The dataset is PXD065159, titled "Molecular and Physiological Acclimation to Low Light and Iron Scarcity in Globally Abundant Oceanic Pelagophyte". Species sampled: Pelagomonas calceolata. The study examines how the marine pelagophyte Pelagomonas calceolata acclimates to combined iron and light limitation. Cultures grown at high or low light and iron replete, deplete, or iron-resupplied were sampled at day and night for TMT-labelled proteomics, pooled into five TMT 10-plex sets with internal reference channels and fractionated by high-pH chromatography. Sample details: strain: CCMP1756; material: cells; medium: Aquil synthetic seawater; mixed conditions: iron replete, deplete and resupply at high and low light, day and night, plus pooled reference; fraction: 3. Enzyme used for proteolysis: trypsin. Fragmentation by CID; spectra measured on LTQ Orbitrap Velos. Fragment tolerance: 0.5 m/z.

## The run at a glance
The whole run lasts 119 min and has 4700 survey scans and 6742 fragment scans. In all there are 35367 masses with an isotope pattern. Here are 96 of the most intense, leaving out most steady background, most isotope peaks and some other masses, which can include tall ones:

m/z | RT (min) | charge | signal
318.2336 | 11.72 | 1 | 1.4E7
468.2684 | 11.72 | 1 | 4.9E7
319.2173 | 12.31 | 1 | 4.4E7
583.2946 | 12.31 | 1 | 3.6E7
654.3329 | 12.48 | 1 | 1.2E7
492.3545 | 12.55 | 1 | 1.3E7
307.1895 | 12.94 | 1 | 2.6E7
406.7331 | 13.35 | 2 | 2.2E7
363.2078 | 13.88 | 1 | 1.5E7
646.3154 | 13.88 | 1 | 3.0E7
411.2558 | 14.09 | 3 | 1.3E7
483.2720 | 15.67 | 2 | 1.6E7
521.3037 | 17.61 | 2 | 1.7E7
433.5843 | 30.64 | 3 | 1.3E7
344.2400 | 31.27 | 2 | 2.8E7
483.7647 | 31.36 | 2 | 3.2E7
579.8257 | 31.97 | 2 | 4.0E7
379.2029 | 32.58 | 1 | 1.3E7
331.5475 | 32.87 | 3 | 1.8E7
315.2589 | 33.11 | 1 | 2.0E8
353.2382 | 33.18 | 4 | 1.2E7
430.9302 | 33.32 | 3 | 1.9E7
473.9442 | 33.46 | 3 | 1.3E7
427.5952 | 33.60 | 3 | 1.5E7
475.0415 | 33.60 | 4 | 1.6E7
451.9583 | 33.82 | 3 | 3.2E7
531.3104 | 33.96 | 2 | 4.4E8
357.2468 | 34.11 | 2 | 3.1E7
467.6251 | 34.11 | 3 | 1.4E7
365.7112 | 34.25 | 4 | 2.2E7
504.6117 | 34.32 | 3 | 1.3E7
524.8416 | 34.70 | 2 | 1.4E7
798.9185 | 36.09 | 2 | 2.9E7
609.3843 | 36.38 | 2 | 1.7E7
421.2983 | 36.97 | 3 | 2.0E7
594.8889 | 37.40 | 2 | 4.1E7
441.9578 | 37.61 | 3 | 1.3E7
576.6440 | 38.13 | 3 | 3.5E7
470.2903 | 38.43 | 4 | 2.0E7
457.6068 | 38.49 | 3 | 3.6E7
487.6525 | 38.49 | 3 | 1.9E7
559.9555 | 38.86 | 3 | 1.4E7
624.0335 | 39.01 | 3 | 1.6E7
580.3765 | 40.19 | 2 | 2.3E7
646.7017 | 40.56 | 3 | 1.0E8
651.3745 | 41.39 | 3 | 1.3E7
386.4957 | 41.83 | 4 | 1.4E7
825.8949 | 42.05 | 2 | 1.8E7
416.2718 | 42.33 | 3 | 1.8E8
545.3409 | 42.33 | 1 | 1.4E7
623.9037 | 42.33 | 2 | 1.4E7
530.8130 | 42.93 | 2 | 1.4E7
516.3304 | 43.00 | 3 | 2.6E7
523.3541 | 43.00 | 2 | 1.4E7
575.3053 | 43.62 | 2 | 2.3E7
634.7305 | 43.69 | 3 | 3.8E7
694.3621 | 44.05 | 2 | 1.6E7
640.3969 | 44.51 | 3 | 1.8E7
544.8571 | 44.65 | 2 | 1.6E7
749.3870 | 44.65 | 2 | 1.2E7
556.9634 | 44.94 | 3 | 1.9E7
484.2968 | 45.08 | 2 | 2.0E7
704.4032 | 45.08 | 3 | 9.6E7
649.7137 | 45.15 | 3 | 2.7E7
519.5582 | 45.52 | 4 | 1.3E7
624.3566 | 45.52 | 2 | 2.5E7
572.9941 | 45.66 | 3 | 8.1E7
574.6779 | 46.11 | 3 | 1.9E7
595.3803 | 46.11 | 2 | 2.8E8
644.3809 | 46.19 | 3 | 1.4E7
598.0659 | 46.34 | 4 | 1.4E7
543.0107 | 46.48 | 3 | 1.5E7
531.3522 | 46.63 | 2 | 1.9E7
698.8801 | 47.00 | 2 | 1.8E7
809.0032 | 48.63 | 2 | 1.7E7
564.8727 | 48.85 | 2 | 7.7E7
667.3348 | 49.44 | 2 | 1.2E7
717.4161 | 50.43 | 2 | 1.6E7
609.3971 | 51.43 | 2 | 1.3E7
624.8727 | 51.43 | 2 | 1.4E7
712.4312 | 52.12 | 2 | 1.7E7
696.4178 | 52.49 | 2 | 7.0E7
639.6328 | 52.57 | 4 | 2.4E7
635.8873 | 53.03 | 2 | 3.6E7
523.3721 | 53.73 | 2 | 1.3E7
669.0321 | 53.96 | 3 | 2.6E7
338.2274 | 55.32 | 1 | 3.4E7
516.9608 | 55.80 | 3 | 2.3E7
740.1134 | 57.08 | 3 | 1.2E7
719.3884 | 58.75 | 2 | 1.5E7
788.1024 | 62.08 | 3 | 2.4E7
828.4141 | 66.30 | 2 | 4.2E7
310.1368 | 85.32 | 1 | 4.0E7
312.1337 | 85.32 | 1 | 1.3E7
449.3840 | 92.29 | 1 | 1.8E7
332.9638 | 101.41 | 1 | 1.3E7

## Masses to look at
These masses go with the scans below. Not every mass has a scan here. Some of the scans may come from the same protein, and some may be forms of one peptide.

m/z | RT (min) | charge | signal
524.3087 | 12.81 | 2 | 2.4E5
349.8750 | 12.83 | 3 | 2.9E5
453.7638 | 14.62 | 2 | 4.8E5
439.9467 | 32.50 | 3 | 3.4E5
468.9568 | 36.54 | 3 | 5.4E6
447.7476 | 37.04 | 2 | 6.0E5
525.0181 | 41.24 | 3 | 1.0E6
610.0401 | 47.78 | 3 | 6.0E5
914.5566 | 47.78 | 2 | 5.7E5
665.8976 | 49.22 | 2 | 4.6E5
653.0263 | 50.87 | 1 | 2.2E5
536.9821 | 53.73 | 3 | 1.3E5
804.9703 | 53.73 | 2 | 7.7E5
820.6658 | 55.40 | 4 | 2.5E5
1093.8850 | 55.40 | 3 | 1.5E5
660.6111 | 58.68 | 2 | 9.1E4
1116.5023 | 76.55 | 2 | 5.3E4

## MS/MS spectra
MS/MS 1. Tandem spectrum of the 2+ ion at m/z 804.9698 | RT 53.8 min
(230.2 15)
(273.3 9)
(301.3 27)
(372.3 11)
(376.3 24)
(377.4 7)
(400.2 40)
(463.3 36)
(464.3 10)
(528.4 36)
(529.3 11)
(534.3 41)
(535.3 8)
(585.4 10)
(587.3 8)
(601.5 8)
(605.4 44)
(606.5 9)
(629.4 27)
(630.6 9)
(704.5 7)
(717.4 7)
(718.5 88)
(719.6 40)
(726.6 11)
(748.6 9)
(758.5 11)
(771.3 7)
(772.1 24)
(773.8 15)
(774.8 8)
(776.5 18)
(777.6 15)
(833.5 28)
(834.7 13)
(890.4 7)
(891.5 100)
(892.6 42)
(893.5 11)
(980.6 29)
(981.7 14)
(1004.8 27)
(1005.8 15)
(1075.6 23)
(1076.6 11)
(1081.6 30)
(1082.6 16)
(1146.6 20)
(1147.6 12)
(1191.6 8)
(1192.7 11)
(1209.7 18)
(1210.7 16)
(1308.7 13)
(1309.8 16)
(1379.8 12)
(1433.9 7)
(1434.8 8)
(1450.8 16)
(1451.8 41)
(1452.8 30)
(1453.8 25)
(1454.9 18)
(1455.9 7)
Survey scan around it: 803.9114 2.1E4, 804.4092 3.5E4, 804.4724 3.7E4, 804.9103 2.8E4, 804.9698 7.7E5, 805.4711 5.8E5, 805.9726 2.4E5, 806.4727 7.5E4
Assignments: 376.3: y1 +K[TMT6plex], 463.3: y2 +S, 534.3: y3 +A, 605.4: y4 +A, 718.5: y5 +L, 833.5: y6 +D, 980.6: y7 +F, 1081.6: y8 +T, 1209.7: y9 +Q, 1308.7: y10 +V, 301.3: b1 +[TMT6plex]-A, 400.2: b2 +V, 528.4: b3 +Q, 629.4: b4 +T, 776.5: b5 +F, 891.5: b6 +D, 1075.6: b8 +LA, 1146.6: b9 +A, 587.3: y4-18, 758.5: b5-18, 273.3: a1, 372.3: a2, 601.5: a4, 377.4: y1 13C, 464.3: y2 13C, 529.3: b3 13C, 535.3: y3 13C, 606.5: y4 13C, 630.6: b4 13C, 719.6: y5 13C, 834.7: y6 13C, 892.6: b6 13C, 981.7: y7 13C, 1076.6: b8 13C, 1082.6: y8 13C, 1147.6: b9 13C, 1210.7: y9 13C
First choice: [TMT6plex]-AVQTFDLAASK[TMT6plex]
Probability correct: 99%
Competing matches: none in contention
Source protein: Plastid lipid-associated protein/fibrillin conserved domain-containing protein (PECAL_1P27040, A0A8J2SER6)

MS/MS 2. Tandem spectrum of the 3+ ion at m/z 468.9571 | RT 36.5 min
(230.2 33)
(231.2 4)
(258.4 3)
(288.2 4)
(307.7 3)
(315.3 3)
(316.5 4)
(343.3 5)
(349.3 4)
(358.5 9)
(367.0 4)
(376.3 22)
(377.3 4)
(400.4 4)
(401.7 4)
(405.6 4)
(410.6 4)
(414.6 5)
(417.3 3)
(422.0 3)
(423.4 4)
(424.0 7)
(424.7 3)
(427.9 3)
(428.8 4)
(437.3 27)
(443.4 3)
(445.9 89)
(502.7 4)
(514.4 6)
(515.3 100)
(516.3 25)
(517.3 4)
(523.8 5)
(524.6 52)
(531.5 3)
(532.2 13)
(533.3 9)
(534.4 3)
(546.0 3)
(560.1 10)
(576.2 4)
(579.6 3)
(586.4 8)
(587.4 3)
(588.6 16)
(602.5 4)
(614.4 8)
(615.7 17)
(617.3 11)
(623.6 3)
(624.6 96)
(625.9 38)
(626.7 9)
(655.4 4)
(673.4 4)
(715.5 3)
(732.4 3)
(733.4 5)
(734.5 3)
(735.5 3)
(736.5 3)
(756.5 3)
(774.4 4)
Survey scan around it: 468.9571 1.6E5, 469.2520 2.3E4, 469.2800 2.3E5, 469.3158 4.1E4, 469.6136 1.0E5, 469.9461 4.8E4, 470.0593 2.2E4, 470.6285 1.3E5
Assignments: 376.3: y1 +K[TMT6plex], 732.4: y4 +TVR, 445.9: y6^2 +AS, 532.2: y8^2 +GD, 343.3: b1 +[TMT6plex]-L, 400.4: b2 +G, 586.4: b4 +DA, 673.4: b5 +S, 774.4: b6 +T, 614.4: y3-17, 315.3: a1, 515.3: b3 or b8^2, 377.3: y1 13C, 587.4: b4 13C
First choice: [TMT6plex]-LGDASTVRK[TMT6plex]
Probability correct: 99%
Competing matches: none in contention
Source protein: Photosystem II CP47 reaction center protein (PCAL00307_LOCUS18844, A0A7S4ECA0)

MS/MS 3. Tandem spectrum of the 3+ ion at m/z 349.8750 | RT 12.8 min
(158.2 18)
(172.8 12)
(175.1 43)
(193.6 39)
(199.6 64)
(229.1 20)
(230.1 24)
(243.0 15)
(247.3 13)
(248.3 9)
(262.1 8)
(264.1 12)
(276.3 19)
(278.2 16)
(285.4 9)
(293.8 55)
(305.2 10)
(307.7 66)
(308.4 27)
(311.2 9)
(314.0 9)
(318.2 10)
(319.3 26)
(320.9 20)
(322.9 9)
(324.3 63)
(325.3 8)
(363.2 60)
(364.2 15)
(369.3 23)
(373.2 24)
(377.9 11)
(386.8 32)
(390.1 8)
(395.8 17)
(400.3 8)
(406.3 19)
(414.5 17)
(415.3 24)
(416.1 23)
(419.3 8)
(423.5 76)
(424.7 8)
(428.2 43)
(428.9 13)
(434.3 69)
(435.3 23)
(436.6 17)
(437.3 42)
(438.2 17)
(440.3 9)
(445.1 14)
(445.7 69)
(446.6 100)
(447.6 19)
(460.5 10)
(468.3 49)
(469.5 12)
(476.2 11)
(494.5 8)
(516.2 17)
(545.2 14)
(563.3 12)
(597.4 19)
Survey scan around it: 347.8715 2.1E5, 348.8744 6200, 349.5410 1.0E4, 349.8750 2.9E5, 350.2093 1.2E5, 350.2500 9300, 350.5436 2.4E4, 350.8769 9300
Assignments: 175.1: y1 +R, 276.3: y2 +T, 363.2: y3 +S, 434.3: y4 +A, 563.3: y5 +E, 193.6: b1^2 +[TMT6plex]-R, 307.7: b3^2 +VE, 386.8: b5^2 +AS, 437.3: b6^2 +T, 364.2: y3 13C, 435.3: y4 13C
First choice: [TMT6plex]-RVEASTR
Probability correct: 99%
Competing matches: none in contention
Source protein: Pyruvate kinase (PCAL00307_LOCUS4933, A0A7S4E471)

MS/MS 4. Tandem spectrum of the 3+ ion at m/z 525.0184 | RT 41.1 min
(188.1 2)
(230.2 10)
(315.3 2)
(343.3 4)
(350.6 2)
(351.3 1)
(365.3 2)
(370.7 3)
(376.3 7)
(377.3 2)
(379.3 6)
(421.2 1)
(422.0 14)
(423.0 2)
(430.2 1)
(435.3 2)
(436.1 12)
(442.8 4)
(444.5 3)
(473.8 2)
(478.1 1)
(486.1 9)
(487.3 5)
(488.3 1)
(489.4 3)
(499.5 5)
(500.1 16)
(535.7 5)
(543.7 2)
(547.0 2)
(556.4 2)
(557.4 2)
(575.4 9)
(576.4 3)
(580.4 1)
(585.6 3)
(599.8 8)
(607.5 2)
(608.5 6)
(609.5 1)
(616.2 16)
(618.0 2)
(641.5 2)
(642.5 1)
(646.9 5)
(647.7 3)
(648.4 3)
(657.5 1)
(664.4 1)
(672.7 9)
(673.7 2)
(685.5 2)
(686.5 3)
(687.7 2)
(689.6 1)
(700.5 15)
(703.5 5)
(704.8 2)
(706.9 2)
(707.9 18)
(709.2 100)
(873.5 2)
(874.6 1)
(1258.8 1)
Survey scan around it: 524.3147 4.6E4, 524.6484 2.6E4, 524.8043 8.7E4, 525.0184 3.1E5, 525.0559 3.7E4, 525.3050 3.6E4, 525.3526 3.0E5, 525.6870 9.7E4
Assignments: 376.3: y1 +K[TMT6plex], 575.4: y3 +AQ, 703.5: y4 +Q, 873.5: y6 +GL, 616.2: y7^2 +K[TMT6plex], 343.3: b1 +[TMT6plex]-I, 700.5: b2 +K[TMT6plex], 379.3: b3^2 +G, 436.1: b4^2 +L, 500.1: b5^2 +Q, 535.7: b6^2 +A, 599.8: b7^2 +Q, 686.5: y4-17, 377.3: y1 13C, 576.4: y3 13C, 874.6: y6 13C
First choice: [TMT6plex]-IK[TMT6plex]GLQAQK[TMT6plex]
Probability correct: 99%
Competing matches: none in contention
Source protein: T-complex protein 1 subunit epsilon (PCAL00307_LOCUS11434, A0A7S4E7P5)

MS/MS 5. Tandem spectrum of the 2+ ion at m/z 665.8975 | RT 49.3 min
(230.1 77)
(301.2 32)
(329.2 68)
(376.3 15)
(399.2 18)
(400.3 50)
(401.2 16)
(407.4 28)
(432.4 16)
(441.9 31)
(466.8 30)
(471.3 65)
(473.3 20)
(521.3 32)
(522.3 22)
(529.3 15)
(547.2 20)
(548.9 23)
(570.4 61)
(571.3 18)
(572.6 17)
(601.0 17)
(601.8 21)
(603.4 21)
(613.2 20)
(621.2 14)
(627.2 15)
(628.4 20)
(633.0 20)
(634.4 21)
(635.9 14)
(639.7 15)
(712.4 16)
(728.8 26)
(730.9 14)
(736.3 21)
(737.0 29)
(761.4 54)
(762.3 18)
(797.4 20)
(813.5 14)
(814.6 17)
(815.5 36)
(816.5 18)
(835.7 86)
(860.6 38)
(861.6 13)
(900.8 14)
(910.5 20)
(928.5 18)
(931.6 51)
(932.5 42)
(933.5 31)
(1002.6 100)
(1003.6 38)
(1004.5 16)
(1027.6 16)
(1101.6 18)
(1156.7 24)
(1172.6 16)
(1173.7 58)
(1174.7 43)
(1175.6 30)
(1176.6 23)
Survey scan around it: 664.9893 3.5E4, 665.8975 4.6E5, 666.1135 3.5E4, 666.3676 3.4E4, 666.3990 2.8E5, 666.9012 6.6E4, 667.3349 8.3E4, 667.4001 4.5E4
Assignments: 603.4: y5, 761.4: y7 +TG, 860.6: y8 +V, 931.6: y9 +A, 1002.6: y10 +A, 329.2: b1 +[TMT6plex]-V, 400.3: b2 +A, 471.3: b3 +A, 570.4: b4 +V, 815.5: b7 +TGS, 928.5: b8 +L, 1027.6: b9 +V, 1156.7: b10 +E, 910.5: b8-18, 301.2: a1, 401.2: b2 13C, 571.3: b4 13C, 762.3: y7 13C, 816.5: b7 13C, 861.6: y8 13C, 1003.6: y10 13C
First choice: [TMT6plex]-VAAVTGSLVER
Probability correct: 99%
Competing matches: none in contention
Source protein: VWFA domain-containing protein (PCAL00307_LOCUS15108, A0A7S4EA72)

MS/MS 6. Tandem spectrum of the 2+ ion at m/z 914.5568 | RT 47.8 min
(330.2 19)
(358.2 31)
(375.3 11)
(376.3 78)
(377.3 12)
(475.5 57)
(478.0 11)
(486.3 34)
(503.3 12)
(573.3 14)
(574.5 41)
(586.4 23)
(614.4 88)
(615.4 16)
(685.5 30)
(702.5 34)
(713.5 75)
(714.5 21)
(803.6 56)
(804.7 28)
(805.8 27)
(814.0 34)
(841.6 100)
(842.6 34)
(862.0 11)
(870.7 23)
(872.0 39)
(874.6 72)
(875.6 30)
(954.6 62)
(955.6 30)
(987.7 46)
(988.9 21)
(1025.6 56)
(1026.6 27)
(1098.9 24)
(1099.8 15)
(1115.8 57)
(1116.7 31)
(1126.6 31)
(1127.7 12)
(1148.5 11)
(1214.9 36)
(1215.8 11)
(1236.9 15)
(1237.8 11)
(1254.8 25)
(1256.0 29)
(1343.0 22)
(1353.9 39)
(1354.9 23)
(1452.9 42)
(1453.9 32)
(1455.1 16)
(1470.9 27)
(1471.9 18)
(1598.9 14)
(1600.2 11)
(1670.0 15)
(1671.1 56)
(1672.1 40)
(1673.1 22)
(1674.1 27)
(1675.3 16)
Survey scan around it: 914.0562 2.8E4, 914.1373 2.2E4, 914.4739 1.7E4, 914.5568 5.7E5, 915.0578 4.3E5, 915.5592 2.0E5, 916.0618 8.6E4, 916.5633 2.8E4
Assignments: 376.3: y1 +K[TMT6plex], 475.5: y2 +V, 574.5: y3 +V, 702.5: y4 +Q, 803.6: y5 +T, 874.6: y6 +A, 987.7: y7 +L, 1115.8: y8 +Q, 1214.9: y9 +V, 1343.0: y10 +Q, 1470.9: y11 +Q, 358.2: b1 +[TMT6plex]-Q, 486.3: b2 +Q, 614.4: b3 +Q, 713.5: b4 +V, 841.6: b5 +Q, 954.6: b6 +L, 1025.6: b7 +A, 1126.6: b8 +T, 1254.8: b9 +Q, 1353.9: b10 +V, 1452.9: b11 +V, 330.2: a1, 586.4: a3, 377.3: y1 13C, 615.4: b3 13C, 714.5: b4 13C, 804.7: y5 13C, 842.6: b5 13C, 875.6: y6 13C, 955.6: b6 13C, 988.9: y7 13C, 1026.6: b7 13C, 1116.7: y8 13C, 1127.7: b8 13C, 1215.8: y9 13C, 1354.9: b10 13C, 1453.9: b11 13C, 1471.9: y11 13C
First choice: [TMT6plex]-QQQVQLATQVVK[TMT6plex]
Probability correct: 99%
Competing matches: none in contention
Source protein: T-complex protein 1 subunit epsilon (PCAL00307_LOCUS11434, A0A7S4E7P5)

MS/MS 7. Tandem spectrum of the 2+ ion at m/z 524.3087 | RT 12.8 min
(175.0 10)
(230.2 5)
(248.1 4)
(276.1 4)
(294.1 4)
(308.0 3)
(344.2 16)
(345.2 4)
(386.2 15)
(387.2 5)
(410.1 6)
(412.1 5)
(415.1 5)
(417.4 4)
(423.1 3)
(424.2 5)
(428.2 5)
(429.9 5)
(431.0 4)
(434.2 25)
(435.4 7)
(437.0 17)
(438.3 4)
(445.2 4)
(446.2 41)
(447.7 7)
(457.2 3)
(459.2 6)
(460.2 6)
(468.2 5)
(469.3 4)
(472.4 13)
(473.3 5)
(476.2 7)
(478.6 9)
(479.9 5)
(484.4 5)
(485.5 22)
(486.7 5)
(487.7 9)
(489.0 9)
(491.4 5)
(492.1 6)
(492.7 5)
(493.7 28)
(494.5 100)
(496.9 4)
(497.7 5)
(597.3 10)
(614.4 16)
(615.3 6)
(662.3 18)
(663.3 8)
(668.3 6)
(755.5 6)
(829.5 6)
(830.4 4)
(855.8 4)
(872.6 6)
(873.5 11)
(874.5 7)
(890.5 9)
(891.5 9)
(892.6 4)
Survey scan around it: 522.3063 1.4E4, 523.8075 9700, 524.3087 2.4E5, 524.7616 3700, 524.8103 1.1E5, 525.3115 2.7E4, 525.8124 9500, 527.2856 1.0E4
Same neutral mass as scan 3, at another charge and at about the same time. Recurring here: that scan's y1, y2 and y4.
Assignments: 175.0: y1 +R, 276.1: y2 +T, 434.2: y4 +AS, 662.3: y6 +VE, 386.2: b1 +[TMT6plex]-R, 614.4: b3 +VE, 873.5: b6 +AST, 597.3: b3-17, 668.3: b4-17, 755.5: b5-17, 457.2: a2, 387.2: b1 13C, 615.3: b3 13C, 663.3: y6 13C, 874.5: b6 13C
First choice: [TMT6plex]-RVEASTR
Probability correct: 95%
Competing matches: none in contention
Source protein: Pyruvate kinase (PCAL00307_LOCUS4933, A0A7S4E471)

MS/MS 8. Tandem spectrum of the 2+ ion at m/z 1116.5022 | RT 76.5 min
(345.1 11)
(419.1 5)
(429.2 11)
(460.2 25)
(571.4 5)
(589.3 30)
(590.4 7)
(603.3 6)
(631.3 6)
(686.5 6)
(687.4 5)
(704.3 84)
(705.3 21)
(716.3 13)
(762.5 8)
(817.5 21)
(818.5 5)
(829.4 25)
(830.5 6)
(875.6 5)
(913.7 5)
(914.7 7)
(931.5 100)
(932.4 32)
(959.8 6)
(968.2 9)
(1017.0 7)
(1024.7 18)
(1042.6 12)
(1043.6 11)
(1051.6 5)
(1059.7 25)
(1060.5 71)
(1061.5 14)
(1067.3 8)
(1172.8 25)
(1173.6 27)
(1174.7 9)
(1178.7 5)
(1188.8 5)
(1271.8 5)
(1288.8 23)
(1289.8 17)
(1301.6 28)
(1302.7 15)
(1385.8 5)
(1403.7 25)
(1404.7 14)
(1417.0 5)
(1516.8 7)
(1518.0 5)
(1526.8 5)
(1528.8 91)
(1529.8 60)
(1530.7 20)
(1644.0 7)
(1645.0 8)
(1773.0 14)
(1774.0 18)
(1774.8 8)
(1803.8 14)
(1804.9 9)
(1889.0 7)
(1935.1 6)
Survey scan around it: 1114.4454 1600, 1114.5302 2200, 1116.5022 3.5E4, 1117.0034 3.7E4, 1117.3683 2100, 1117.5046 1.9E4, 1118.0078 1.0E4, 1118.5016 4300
Assignments: 345.1: y3 +LGR, 460.2: y4 +D, 589.3: y5 +E, 704.3: y6 +D, 817.5: y7 +L, 931.5: y8 +N, 1060.5: y9 +E, 1173.6: y10 +L, 1288.8: y11 +D, 1403.7: y12 +D, 1516.8: y13 +L, 1803.8: y16 +GDD, 968.2: y17^2 +M, 1024.7: y18^2 +L, 429.2: b4, 716.3: b7 +GDD, 829.4: b8 +L, 1172.8: b11 +DDL, 1301.6: b12 +E, 1528.8: b14 +NL, 571.4: y5-18, 686.5: y6-18, 1042.6: y9-18, 1385.8: y12-18, 590.4: y5 13C, 705.3: y6 13C, 818.5: y7 13C, 830.5: b8 13C, 932.4: y8 13C, 1061.5: y9 13C, 1174.7: y10 13C, 1289.8: y11 13C, 1302.7: b12 13C, 1404.7: y12 13C, 1529.8: b14 13C, 1804.9: y16 13C
First choice: [Acetyl]-AALMGDDLDDLENLDEDLGR
Probability correct: 99%
Competing matches: none in contention
Source protein: CAP-Gly domain-containing protein (PECAL_4P10540, A0A8J2SV38)

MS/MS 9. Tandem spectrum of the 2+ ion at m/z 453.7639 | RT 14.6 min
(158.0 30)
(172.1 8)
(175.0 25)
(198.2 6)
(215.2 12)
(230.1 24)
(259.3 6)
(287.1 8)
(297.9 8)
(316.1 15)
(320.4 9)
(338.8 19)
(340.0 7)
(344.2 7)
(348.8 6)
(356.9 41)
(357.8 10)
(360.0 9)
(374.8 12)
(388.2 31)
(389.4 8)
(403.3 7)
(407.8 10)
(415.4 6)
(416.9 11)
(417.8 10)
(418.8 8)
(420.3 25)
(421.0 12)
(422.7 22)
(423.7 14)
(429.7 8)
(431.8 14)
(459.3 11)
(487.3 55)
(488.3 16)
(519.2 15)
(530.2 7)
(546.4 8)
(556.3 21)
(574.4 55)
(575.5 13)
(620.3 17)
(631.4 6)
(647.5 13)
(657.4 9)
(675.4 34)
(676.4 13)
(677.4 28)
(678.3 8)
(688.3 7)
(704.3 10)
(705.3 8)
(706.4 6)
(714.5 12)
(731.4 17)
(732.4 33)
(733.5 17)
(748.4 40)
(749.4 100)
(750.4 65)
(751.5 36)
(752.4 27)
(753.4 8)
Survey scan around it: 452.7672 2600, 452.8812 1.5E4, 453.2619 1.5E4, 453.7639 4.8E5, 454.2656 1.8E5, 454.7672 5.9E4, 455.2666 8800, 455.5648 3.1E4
Assignments: 175.0: y1 +R, 420.3: y4 +STG, 519.2: y5 +V, 620.3: y6 +T, 287.1: b1 +[TMT6plex]-G, 388.2: b2 +T, 487.3: b3 +V, 574.4: b4 +S, 675.4: b5 +T, 732.4: b6 +G, 316.1: y3-17, 403.3: y4-17, 556.3: b4-18, 657.4: b5-18, 259.3: a1, 459.3: a3, 389.4: b2 13C, 488.3: b3 13C, 575.5: b4 13C, 676.4: b5 13C, 733.5: b6 13C
First choice: [TMT6plex]-GTVSTGR
Probability correct: 85%
Competing matches: none in contention
Source protein: Elongation factor Tu, chloroplastic (PCAL00307_LOCUS3160, A0A7S3ZMN2)

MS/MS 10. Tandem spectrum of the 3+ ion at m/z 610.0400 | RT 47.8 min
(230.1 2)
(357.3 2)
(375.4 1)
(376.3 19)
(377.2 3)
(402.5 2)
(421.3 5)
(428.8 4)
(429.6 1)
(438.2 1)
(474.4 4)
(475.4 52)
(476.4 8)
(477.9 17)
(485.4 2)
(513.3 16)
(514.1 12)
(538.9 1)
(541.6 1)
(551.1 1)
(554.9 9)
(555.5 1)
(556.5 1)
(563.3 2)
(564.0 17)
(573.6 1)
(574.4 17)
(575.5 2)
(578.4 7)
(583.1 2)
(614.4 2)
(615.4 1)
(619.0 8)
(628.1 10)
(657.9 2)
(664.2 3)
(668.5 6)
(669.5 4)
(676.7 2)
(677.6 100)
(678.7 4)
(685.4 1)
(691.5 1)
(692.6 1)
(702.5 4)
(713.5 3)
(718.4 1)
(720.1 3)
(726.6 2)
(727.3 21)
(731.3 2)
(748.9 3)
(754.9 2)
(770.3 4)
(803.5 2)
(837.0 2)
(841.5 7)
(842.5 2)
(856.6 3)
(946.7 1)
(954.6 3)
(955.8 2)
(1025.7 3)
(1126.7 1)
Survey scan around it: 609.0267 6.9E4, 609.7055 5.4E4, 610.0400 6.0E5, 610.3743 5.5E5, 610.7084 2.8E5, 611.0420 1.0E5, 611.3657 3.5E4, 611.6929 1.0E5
The same neutral mass as scan 6, in a different charge state and at about the same time. Recurring here: scan 6's b6, b7, b8, y1, y2, y3, y4 and y5.
Assignments: 376.3: y1 +K[TMT6plex], 475.4: y2 +V, 574.4: y3 +V, 702.5: y4 +Q, 803.5: y5 +T, 713.5: b4, 841.5: b5 +Q, 954.6: b6 +L, 477.9: b6^2, 1025.7: b7 +A, 513.3: b7^2, 1126.7: b8 +T, 564.0: b8^2, 628.1: b9^2 +Q, 677.6: b10^2 +V, 856.6: y6-18, 428.8: y6-18^2, 554.9: b8-18^2, 619.0: b9-18^2, 668.5: b10-18^2, 727.3: b11^2 or y11-18^2, 377.2: y1 13C, 476.4: y2 13C, 575.5: y3 13C, 842.5: b5 13C, 955.8: b6 13C
First choice: [TMT6plex]-QQQVQLATQVVK[TMT6plex]
Probability correct: 99%
Competing matches: none in contention
Source protein: T-complex protein 1 subunit epsilon (PCAL00307_LOCUS11434, A0A7S4E7P5)

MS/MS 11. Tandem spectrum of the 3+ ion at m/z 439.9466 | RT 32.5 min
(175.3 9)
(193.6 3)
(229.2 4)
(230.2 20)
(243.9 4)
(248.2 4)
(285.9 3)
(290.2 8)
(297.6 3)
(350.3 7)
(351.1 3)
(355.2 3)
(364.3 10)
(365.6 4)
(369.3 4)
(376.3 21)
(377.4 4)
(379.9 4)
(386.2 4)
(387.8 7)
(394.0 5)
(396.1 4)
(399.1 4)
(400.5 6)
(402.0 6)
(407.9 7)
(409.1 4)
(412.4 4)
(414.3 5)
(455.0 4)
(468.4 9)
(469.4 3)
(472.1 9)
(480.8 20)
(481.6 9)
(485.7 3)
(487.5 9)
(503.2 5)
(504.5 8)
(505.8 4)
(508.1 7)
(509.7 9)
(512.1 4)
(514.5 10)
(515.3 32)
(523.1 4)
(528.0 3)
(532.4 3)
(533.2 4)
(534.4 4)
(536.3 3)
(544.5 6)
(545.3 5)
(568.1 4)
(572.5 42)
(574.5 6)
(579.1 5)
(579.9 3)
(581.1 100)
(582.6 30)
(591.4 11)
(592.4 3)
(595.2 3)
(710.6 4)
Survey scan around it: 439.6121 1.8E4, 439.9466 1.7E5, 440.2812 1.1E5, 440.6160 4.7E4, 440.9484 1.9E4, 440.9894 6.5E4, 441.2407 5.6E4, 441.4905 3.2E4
Assignments: 376.3: y1 +K[TMT6plex], 504.5: y2 +Q, 591.4: y3 +S, 364.3: b4^2, 472.1: b6^2 +SQ, 487.5: y2-17, 468.4: b2-17, 377.4: y1 13C, 469.4: b2-17 13C, 592.4: y3 13C
First choice: [TMT6plex]-RVLESQK[TMT6plex]
Probability correct: 55%
Competing matches: none in contention
Source protein: VWFA domain-containing protein (PCAL00307_LOCUS15108, A0A7S4EA72), if the peptide is right

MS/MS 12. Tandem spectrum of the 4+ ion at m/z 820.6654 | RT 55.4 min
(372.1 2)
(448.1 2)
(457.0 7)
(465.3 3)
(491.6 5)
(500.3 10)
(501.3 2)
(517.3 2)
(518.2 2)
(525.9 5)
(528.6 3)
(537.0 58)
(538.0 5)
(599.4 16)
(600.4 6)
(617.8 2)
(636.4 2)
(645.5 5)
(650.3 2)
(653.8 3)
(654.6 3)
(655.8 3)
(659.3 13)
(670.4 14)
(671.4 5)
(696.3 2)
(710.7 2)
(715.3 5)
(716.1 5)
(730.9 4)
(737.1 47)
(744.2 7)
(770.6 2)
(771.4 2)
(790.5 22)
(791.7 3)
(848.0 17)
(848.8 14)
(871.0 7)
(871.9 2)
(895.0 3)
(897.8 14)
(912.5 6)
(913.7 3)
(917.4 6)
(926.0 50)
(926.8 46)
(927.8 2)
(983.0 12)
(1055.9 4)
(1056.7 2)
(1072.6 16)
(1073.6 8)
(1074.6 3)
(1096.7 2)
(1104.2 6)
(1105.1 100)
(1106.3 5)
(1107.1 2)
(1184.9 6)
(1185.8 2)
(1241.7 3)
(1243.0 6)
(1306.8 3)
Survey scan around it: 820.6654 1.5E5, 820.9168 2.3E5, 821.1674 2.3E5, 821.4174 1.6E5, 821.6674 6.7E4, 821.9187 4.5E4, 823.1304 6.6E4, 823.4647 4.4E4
Assignments: 525.9: y7^2, 1306.8: y9 +QQ, 653.8: y9^2, 790.5: y11^2 +C[Carbamidomethyl]L, 848.0: y12^2 +D, 897.8: y13^2 +V, 926.0: y14^2 +G, 737.1: y17^3 +PFL, 1241.7: y19^2 +NC[Carbamidomethyl], 372.1: b2 +[TMT6plex]-AA, 500.3: b3 +Q, 599.4: b4 +V, 670.4: b5 +A, 912.5: b7 +QN, 1072.6: b8 +C[Carbamidomethyl], 537.0: b8^2, 659.3: b10^2 +PF, 501.3: b3 13C, 600.4: b4 13C, 671.4: b5 13C, 1073.6: b8 13C
First choice: [TMT6plex]-AAQVAQNC[Carbamidomethyl]PFLGVDC[Carbamidomethyl]LQQGTNDMK[TMT6plex]R
Probability correct: 99%
Competing matches: none in contention
Source protein: T-complex protein 1 subunit epsilon (PCAL00307_LOCUS11434, A0A7S4E7P5)

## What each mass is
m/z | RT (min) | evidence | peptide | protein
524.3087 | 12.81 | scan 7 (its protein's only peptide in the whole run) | [TMT6plex]-RVEASTR | Pyruvate kinase (A0A7S4E471) (rests on one peptide)
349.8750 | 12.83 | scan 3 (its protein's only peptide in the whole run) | [TMT6plex]-RVEASTR | Pyruvate kinase (A0A7S4E471) (rests on one peptide)
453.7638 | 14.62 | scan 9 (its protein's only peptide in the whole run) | [TMT6plex]-GTVSTGR | Elongation factor Tu, chloroplastic (A0A7S3ZMN2) (rests on one peptide)
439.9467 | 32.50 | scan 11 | [TMT6plex]-RVLESQK[TMT6plex] (uncertain) | VWFA domain-containing protein (A0A7S4EA72), if the peptide is right
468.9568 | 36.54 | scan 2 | [TMT6plex]-LGDASTVRK[TMT6plex] | Photosystem II CP47 reaction center protein (A0A7S4ECA0)
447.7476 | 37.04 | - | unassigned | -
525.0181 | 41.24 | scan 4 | [TMT6plex]-IK[TMT6plex]GLQAQK[TMT6plex] | T-complex protein 1 subunit epsilon (A0A7S4E7P5)
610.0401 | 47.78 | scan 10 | [TMT6plex]-QQQVQLATQVVK[TMT6plex] | T-complex protein 1 subunit epsilon (A0A7S4E7P5)
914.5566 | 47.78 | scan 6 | [TMT6plex]-QQQVQLATQVVK[TMT6plex] | T-complex protein 1 subunit epsilon (A0A7S4E7P5)
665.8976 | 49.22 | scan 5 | [TMT6plex]-VAAVTGSLVER | VWFA domain-containing protein (A0A7S4EA72)
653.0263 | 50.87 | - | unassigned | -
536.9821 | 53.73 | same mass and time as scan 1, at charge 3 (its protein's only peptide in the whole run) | [TMT6plex]-AVQTFDLAASK[TMT6plex] | Plastid lipid-associated protein/fibrillin conserved domain-containing protein (A0A8J2SER6) (rests on one peptide)
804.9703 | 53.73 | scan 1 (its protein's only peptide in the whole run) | [TMT6plex]-AVQTFDLAASK[TMT6plex] | Plastid lipid-associated protein/fibrillin conserved domain-containing protein (A0A8J2SER6) (rests on one peptide)
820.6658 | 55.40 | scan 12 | [TMT6plex]-AAQVAQNC[Carbamidomethyl]PFLGVDC[Carbamidomethyl]LQQGTNDMK[TMT6plex]R | T-complex protein 1 subunit epsilon (A0A7S4E7P5)
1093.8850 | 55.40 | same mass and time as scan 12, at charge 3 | [TMT6plex]-AAQVAQNC[Carbamidomethyl]PFLGVDC[Carbamidomethyl]LQQGTNDMK[TMT6plex]R | T-complex protein 1 subunit epsilon (A0A7S4E7P5)
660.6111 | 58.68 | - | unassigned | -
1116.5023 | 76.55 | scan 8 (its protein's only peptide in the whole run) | [Acetyl]-AALMGDDLDDLENLDEDLGR | CAP-Gly domain-containing protein (A0A8J2SV38) (rests on one peptide)

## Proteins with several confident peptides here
- Scans 4, 6, 10 and 12: 3 peptides of T-complex protein 1 subunit epsilon (PCAL00307_LOCUS11434, A0A7S4E7P5). These scans cover residues 24-31, 478-502 and 513-524 of its 539 residues.